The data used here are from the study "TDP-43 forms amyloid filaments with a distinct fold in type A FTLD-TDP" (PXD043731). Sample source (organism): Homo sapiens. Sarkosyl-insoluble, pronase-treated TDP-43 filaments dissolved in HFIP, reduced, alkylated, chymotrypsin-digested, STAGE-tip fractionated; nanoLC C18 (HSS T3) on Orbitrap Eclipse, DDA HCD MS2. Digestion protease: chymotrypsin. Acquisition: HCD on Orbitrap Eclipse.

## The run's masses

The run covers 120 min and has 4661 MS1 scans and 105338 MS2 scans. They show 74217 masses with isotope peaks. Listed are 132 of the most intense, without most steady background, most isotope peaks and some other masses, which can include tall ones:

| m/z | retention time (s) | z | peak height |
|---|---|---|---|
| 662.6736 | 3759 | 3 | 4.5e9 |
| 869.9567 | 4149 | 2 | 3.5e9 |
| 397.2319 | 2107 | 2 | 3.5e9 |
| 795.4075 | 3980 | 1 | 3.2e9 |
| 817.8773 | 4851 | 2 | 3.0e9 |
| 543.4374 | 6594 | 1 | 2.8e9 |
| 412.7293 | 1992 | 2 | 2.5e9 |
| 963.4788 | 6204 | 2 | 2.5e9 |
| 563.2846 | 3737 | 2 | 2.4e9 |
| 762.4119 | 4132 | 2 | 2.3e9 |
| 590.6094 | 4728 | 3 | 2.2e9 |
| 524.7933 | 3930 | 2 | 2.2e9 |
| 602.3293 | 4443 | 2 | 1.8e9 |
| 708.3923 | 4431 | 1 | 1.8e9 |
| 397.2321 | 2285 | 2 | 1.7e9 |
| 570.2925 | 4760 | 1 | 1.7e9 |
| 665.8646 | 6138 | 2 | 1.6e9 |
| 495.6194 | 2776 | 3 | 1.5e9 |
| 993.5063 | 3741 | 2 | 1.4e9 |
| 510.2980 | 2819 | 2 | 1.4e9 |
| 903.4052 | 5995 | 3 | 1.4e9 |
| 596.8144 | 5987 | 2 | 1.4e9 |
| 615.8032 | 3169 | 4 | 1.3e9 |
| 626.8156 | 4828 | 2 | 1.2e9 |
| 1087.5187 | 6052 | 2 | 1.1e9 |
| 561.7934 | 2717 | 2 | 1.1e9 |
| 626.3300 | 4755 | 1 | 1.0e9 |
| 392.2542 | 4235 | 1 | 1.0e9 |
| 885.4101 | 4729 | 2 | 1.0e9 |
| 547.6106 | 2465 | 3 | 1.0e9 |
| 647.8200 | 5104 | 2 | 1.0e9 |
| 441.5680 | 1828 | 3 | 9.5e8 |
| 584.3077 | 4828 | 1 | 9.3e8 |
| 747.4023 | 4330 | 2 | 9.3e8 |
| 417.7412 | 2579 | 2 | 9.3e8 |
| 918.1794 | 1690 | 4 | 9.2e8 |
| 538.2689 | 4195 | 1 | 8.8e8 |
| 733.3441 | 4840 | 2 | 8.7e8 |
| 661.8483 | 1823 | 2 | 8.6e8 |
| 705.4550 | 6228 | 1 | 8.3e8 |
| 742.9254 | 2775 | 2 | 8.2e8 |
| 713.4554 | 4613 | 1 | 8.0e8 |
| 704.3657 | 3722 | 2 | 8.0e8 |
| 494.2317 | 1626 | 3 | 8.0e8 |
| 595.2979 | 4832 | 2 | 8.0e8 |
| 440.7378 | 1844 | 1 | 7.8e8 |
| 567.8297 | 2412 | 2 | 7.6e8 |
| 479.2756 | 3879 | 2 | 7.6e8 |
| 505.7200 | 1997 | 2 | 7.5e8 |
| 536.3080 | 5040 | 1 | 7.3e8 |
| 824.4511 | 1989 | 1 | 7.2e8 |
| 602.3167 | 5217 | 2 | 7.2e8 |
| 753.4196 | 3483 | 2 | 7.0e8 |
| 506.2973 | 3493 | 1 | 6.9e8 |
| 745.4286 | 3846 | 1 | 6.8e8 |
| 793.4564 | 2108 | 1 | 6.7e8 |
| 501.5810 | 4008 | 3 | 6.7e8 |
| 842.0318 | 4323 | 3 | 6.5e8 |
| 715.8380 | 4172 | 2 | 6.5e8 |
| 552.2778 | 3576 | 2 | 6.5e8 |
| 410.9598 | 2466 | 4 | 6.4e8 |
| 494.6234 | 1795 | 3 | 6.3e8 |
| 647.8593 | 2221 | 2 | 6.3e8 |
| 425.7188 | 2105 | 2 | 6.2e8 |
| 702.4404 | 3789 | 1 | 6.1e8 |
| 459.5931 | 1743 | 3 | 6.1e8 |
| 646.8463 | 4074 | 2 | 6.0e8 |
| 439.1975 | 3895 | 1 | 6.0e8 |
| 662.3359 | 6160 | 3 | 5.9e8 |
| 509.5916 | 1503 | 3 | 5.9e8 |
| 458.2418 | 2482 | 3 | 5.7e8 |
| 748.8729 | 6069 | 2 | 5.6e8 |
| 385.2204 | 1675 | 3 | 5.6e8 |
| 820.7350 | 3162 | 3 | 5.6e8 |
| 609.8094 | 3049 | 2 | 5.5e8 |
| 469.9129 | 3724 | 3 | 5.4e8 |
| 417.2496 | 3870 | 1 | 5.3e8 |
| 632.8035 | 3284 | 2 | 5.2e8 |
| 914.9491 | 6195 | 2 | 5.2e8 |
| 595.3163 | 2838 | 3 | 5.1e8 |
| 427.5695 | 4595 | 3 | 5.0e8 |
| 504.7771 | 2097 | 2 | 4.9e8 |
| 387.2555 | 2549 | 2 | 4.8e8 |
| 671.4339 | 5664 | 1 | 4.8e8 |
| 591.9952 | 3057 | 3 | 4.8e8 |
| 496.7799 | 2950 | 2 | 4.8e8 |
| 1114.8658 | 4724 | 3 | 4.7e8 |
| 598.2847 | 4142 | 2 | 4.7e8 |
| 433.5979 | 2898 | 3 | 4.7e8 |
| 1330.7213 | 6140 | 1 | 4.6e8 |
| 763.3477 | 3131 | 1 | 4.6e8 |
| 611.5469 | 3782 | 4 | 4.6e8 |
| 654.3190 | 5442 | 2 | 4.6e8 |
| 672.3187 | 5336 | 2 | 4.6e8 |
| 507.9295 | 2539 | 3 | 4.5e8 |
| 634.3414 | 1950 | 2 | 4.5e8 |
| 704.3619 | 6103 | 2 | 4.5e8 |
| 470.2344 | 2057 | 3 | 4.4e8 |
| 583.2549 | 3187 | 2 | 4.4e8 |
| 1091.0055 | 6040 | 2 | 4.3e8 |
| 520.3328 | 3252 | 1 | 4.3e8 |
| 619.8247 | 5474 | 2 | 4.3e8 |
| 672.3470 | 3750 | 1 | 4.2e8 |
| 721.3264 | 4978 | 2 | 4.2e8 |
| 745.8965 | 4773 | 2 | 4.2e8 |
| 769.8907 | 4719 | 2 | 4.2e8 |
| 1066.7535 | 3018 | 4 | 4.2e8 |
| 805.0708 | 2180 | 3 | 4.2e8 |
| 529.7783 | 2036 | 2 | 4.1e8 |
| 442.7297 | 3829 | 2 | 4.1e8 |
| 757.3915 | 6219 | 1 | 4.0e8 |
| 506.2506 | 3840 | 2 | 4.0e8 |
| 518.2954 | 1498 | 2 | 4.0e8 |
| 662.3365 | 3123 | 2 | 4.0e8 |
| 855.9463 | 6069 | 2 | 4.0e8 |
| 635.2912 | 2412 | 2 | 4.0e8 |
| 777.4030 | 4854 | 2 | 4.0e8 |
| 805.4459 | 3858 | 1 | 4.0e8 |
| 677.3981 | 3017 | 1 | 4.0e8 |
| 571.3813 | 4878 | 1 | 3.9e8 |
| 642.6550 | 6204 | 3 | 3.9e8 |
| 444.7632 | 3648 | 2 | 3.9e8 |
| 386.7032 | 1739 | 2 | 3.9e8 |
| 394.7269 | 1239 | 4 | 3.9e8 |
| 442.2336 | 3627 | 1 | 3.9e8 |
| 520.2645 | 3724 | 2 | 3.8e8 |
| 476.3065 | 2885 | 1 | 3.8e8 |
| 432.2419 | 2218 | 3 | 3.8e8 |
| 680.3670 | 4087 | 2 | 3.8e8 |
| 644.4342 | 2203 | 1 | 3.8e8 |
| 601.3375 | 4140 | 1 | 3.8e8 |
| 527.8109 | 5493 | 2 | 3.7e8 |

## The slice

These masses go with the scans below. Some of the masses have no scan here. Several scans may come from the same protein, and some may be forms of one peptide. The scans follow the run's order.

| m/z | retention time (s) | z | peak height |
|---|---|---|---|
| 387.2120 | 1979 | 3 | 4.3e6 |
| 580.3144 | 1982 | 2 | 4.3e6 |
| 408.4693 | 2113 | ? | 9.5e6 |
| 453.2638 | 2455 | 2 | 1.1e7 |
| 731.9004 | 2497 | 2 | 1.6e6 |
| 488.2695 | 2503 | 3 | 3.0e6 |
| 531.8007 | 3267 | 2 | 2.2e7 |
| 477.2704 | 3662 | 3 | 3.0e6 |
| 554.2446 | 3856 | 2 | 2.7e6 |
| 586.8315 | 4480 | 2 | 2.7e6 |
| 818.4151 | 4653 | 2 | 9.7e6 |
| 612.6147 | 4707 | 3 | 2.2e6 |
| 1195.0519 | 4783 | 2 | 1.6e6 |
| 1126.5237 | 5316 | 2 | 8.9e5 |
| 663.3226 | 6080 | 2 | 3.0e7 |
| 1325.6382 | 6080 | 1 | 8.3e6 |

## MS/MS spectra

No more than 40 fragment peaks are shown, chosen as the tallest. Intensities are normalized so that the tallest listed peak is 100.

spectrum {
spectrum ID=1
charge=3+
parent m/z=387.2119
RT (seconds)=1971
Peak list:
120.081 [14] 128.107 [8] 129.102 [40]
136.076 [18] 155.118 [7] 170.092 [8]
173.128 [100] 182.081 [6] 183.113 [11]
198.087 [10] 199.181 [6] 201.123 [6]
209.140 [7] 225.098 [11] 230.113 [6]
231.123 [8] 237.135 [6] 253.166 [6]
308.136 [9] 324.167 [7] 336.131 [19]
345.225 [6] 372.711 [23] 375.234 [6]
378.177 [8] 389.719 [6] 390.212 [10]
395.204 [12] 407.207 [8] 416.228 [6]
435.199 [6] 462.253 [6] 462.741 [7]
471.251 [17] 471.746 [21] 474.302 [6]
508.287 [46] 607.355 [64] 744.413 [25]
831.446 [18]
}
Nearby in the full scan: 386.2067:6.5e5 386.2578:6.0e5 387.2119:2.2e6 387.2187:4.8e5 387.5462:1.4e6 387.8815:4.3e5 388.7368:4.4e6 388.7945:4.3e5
Potential peptides:
1. SIQSHVIRGY: 0.99
Peaks accounted for: 136.076 [Imm-Y] | 173.128 [a2] | 182.081 [y1] | 183.113 [b2-H2O] | 201.123 [b2] | 209.140 [internal-HV-CO] | 225.098 [internal-SH] | 237.135 [internal-HV] | 324.167 [internal-SHV] | 372.711 [y6++] | 378.177 [y3-NH3] | 395.204 [y3] | 416.228 [y7++] | 471.251 [y8-H2O++] | 471.746 [y8-NH3++] | 508.287 [y4] | 607.355 [y5] | 744.413 [y6] | 831.446 [y7]

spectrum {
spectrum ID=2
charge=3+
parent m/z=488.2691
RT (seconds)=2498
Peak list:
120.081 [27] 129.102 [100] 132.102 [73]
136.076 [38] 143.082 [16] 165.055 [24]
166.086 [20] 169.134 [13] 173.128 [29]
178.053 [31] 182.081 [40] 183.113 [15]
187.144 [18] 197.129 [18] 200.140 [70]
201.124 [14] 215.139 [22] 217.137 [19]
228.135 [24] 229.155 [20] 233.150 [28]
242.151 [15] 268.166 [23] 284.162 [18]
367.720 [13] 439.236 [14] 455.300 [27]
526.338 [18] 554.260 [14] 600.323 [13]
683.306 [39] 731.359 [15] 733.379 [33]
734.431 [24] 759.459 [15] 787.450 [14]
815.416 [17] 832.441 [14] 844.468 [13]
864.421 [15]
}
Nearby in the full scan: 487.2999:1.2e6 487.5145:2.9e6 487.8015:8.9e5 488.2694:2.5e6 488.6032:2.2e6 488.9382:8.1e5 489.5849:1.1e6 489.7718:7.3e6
Potential peptides:
1. NLKVAC[Carbamidomethyl]EKTVSTL: 0.99
Peaks accounted for: 132.102 [y1] | 200.140 [a2] | 215.139 [y2-H2O] | 228.135 [b2] | 233.150 [y2] | 455.300 [b4] | 526.338 [b5] | 815.416 [b7]

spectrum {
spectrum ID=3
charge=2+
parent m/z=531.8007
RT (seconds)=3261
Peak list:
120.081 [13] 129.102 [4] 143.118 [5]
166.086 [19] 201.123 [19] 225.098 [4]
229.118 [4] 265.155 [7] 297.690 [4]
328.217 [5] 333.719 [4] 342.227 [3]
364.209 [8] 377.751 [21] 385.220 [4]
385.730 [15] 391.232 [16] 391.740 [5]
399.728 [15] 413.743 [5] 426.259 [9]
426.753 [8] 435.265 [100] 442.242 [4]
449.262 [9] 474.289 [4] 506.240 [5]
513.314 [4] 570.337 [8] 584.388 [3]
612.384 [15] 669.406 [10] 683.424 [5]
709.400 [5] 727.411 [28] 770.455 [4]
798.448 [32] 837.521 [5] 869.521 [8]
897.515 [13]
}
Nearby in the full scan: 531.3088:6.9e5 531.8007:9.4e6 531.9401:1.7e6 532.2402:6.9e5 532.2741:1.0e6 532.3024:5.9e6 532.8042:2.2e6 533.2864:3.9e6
Potential peptides:
1. DIRKVDAVF: 0.99
Peaks accounted for: 120.081 [Imm-F] | 166.086 [y1] | 201.123 [a2] | 229.118 [b2] | 265.155 [y2] | 297.690 [b5-H2O++] | 364.209 [b6++] | 385.220 [b3] | 399.728 [b7++] | 449.262 [b8++] | 474.289 [y8++] | 513.314 [b4] | 584.388 [a5] | 612.384 [b5] | 709.400 [b6-H2O] | 727.411 [b6] | 770.455 [a7] | 798.448 [b7] | 869.521 [a8] | 897.515 [b8]

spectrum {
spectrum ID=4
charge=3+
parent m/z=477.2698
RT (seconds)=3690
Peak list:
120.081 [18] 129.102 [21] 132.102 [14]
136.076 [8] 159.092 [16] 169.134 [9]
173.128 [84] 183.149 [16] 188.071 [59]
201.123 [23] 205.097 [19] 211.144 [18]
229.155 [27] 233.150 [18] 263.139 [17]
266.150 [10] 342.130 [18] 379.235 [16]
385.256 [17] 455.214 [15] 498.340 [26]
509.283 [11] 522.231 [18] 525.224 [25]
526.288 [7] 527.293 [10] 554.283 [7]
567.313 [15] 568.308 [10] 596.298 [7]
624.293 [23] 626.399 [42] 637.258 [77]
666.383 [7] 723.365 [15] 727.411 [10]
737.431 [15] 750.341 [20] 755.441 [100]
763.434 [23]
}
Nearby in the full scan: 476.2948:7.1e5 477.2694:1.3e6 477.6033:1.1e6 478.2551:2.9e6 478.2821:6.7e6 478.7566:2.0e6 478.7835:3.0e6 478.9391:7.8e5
Potential peptides:
1. VPEDLLPVYKEK: 0.90
Peaks accounted for: 129.102 [y1-H2O] | 136.076 [Imm-Y] | 169.134 [a2] | 526.288 [a5] | 554.283 [b5] | 567.313 [y4] | 666.383 [y5] | 763.434 [y6]

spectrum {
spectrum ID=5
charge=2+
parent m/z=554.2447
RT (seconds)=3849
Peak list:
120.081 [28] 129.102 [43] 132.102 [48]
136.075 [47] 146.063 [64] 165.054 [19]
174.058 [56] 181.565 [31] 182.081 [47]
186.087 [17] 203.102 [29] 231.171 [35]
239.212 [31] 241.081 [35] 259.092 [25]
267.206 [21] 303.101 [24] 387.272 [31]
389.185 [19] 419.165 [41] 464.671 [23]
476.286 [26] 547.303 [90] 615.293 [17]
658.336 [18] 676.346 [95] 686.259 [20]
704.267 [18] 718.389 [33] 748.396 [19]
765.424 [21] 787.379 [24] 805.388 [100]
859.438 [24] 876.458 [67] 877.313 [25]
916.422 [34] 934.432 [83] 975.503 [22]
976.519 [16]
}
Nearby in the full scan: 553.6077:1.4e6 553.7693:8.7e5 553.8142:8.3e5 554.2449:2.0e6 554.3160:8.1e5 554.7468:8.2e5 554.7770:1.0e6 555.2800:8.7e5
Potential peptides:
1. [Acetyl]-MEEEC[Carbamidomethyl]RVL: 0.99
Peaks accounted for: 132.102 [y1] | 146.063 [a1] | 174.058 [b1] | 231.171 [y2] | 241.081 [internal-EE-H2O] | 259.092 [internal-EE] | 303.101 [b2] | 387.272 [y3] | 547.303 [y4] | 658.336 [y5-H2O] | 676.346 [y5] | 787.379 [y6-H2O] | 805.388 [y6] | 877.313 [b6] | 916.422 [y7-H2O] | 934.432 [y7]

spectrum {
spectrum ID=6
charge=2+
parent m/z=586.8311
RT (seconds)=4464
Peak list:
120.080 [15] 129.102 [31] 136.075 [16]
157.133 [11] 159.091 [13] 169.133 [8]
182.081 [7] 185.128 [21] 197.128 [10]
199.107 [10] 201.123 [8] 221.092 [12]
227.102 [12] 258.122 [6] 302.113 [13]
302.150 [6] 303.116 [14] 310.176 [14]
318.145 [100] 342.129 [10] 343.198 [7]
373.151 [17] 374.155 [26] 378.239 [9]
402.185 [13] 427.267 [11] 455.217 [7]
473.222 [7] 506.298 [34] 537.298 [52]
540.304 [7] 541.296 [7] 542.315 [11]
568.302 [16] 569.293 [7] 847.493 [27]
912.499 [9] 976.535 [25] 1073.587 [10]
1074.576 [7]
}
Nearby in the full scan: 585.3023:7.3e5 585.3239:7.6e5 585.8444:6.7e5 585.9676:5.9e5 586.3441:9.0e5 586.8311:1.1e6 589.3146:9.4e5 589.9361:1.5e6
Potential peptides:
1. VPEDLLPVYK: 0.99
Peaks accounted for: 129.102 [y1-H2O] | 136.075 [Imm-Y] | 169.133 [a2] | 197.128 [b2] | 310.176 [y2] | 342.129 [internal-PED] | 506.298 [y4] | 537.298 [y9++] | 847.493 [y7] | 976.535 [y8] | 1073.587 [y9]

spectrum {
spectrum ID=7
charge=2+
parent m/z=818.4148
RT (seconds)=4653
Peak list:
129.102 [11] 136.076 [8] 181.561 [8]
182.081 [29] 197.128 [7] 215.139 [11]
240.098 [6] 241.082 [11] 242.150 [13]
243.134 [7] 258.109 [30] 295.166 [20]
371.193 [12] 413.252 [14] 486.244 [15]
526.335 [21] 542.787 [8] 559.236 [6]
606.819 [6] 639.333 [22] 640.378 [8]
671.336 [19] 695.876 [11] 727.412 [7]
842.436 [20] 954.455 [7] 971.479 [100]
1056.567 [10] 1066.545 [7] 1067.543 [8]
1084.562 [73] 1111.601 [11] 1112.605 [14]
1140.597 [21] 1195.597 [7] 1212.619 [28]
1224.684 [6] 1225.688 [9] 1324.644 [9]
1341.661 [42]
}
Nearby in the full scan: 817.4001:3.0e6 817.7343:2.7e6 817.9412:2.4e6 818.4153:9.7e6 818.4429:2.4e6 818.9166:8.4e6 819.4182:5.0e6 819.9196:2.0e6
Potential peptides:
1. KGQVLNSDELQELY: 0.99
Peaks accounted for: 136.076 [Imm-Y] | 182.081 [y1] | 215.139 [internal-EL-CO] | 240.098 [internal-QE-H2O] | 242.150 [internal-LQ] | 243.134 [internal-EL] | 258.109 [internal-QE] | 295.166 [y2] | 371.193 [internal-ELQ] | 413.252 [b4] | 486.244 [b9++] | 526.335 [b5] | 542.787 [b10++] | 606.819 [b11++] | 640.378 [b6] | 671.336 [b12++] | 727.412 [b7] | 842.436 [b8] | 954.455 [b9-NH3] | 971.479 [b9] | 1056.567 [a10] | 1066.545 [b10-H2O] | 1067.543 [b10-NH3] | 1084.562 [b10] | 1195.597 [b11-NH3] | 1212.619 [b11] | 1324.644 [b12-NH3] | 1341.661 [b12]

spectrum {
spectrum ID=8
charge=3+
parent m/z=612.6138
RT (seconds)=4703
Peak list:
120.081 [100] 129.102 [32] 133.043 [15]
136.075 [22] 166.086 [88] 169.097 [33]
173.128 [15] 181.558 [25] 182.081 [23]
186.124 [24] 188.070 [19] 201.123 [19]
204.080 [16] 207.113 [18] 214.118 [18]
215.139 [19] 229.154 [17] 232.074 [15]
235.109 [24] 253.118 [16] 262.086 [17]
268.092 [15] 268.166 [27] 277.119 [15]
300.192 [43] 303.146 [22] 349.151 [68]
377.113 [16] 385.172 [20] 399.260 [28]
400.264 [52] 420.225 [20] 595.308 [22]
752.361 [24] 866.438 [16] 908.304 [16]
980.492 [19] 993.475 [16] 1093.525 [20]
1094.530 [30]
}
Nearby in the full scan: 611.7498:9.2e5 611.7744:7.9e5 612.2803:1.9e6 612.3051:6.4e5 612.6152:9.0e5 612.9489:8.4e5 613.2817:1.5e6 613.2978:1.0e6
Potential peptides:
1. STPHSIEINNITC[Carbamidomethyl]DSF selected as M+1: 0.85
Peaks accounted for: 120.081 [Imm-F] | 133.043 [Imm-C(cam)] | 166.086 [y1] | 235.109 [y2-H2O] | 253.118 [y2] | 377.113 [internal-TC[Carbamidomethyl]D] | 752.361 [b7] | 1093.525 [b10] | 1094.530 [b10 iso1]

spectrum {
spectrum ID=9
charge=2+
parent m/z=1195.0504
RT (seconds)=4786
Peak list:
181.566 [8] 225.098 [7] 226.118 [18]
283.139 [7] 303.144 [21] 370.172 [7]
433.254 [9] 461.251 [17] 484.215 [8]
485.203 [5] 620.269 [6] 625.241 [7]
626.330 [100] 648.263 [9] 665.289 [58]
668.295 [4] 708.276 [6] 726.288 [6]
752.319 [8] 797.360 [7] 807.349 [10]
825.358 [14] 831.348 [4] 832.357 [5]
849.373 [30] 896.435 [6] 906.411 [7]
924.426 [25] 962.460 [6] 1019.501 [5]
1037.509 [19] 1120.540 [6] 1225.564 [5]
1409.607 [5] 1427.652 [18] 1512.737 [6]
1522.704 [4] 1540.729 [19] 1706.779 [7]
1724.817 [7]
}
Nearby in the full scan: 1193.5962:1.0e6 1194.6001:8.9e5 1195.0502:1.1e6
Potential peptides:
1. HSMGPDTVVITSSDLPSPQGSNY: 0.99
Peaks accounted for: 225.098 [b2] | 226.118 [internal-PQ] | 283.139 [internal-PQG] | 370.172 [internal-SPQG] | 484.215 [internal-PQGSN] | 625.241 [b6] | 648.263 [y6-NH3] | 665.289 [y6] | 708.276 [b7-H2O] | 726.288 [b7] | 752.319 [y7] | 797.360 [a8] | 807.349 [b8-H2O] | 825.358 [b8] | 832.357 [y8-NH3] | 849.373 [y8] | 896.435 [a9] | 906.411 [b9-H2O] | 924.426 [b9] | 962.460 [y9] | 1019.501 [b10-H2O] | 1037.509 [b10] | 1120.540 [b11-H2O] | 1427.652 [b14] | 1512.737 [a15] | 1522.704 [b15-H2O] | 1540.729 [b15] | 1724.817 [b17]

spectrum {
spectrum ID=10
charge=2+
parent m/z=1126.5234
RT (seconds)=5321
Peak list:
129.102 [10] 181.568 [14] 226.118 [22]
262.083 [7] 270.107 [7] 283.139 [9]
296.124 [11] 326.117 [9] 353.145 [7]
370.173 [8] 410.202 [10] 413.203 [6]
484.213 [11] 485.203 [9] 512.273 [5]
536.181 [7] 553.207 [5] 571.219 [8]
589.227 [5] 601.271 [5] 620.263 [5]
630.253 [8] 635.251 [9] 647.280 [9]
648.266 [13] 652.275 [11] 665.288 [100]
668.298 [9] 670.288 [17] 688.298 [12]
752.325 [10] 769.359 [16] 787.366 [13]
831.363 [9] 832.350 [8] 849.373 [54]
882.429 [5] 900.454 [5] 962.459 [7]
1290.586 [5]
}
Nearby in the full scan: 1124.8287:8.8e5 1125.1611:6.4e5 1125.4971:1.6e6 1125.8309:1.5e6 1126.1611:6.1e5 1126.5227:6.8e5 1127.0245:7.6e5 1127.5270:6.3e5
Relative to scan 9, this peptide measures about 137.05 Da lighter. Recurring here: scan 9's y6, y7, y8 and y9. Moved by the same mass: that scan's b7 to 589.227 (b6 here), b8 to 688.298 (b7 here), b9 to 787.366 (b8 here), b10 to 900.454 (b9 here), b14 to 1290.586 (b13 here).
Potential peptides:
1. SMGPDTVVITSSDLPSPQGSNY: 0.90
Peaks accounted for: 226.118 [internal-PQ] | 270.107 [internal-GPD] | 283.139 [internal-PQG] | 296.124 [y2] | 370.173 [internal-SPQG] | 410.202 [internal-PSPQ] | 413.203 [internal-PDTV] | 484.213 [internal-PQGSN] | 512.273 [internal-PDTVV] | 571.219 [b6-H2O] | 589.227 [b6] | 647.280 [y6-H2O] | 648.266 [y6-NH3] | 665.288 [y6] | 670.288 [b7-H2O] | 688.298 [b7] | 752.325 [y7] | 769.359 [b8-H2O] | 787.366 [b8] | 831.363 [y8-H2O] | 832.350 [y8-NH3] | 849.373 [y8] | 900.454 [b9] | 962.459 [y9] | 1290.586 [b13]

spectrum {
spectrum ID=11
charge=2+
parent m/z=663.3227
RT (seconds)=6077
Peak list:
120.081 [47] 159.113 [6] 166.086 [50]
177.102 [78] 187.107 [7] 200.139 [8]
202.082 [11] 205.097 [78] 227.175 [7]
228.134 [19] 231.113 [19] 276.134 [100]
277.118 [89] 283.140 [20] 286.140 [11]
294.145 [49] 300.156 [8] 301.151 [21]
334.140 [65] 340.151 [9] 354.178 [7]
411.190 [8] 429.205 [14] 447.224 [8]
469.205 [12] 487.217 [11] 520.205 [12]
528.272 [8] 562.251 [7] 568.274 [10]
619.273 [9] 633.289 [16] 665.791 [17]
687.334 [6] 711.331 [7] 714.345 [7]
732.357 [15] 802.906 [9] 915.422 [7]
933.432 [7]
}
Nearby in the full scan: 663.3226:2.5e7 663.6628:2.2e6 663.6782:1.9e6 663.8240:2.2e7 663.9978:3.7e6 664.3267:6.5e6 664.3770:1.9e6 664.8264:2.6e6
Potential peptides:
1. GFEIDAVNSVQF: 0.99
Peaks accounted for: 120.081 [Imm-F] | 159.113 [internal-SV-CO] | 166.086 [y1] | 177.102 [a2] | 187.107 [internal-SV] | 200.139 [internal-VQ-CO] | 202.082 [internal-NS] | 205.097 [b2] | 228.134 [internal-VQ] | 276.134 [y2-H2O] | 277.118 [y2-NH3] | 283.140 [internal-VNS-H2O] | 286.140 [internal-DAV] | 294.145 [y2] | 300.156 [internal-IDA] | 301.151 [internal-VNS] | 334.140 [b3] | 447.224 [b4] | 562.251 [b5] | 633.289 [b6] | 714.345 [b7-H2O] | 732.357 [b7] | 915.422 [b9-H2O] | 933.432 [b9]

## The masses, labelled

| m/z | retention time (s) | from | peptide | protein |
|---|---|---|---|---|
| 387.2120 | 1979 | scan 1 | SIQSHVIRGY | PDXK |
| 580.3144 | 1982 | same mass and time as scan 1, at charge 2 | SIQSHVIRGY | PDXK |
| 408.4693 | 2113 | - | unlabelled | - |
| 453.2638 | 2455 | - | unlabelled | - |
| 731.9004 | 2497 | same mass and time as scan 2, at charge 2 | NLKVAC[Carbamidomethyl]EKTVSTL | PDXK |
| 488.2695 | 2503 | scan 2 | NLKVAC[Carbamidomethyl]EKTVSTL | PDXK |
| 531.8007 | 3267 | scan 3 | DIRKVDAVF | PDXK |
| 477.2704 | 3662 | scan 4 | VPEDLLPVYKEK | PDXK |
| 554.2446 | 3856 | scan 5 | [Acetyl]-MEEEC[Carbamidomethyl]RVL | PDXK |
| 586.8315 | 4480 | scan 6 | VPEDLLPVYK | PDXK |
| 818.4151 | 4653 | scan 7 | KGQVLNSDELQELY | PDXK |
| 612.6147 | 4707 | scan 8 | STPHSIEINNITC[Carbamidomethyl]DSF selected as M+1 | PHYHIP |
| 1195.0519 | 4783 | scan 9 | HSMGPDTVVITSSDLPSPQGSNY | PDXK |
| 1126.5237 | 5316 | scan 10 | SMGPDTVVITSSDLPSPQGSNY | PDXK |
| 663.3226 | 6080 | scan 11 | GFEIDAVNSVQF | PDXK |
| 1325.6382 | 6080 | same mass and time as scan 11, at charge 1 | GFEIDAVNSVQF | PDXK |

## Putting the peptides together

- Scans 1, 2, 3, 4, 5, 6, 7, 9, 10 and 11: 10 peptides of Pyridoxal kinase (PDXK, O00764). These scans cover residues 1-18, 32-43, 53-66, 128-139, 176-198, 222-230 and 251-263 of its 312 residues.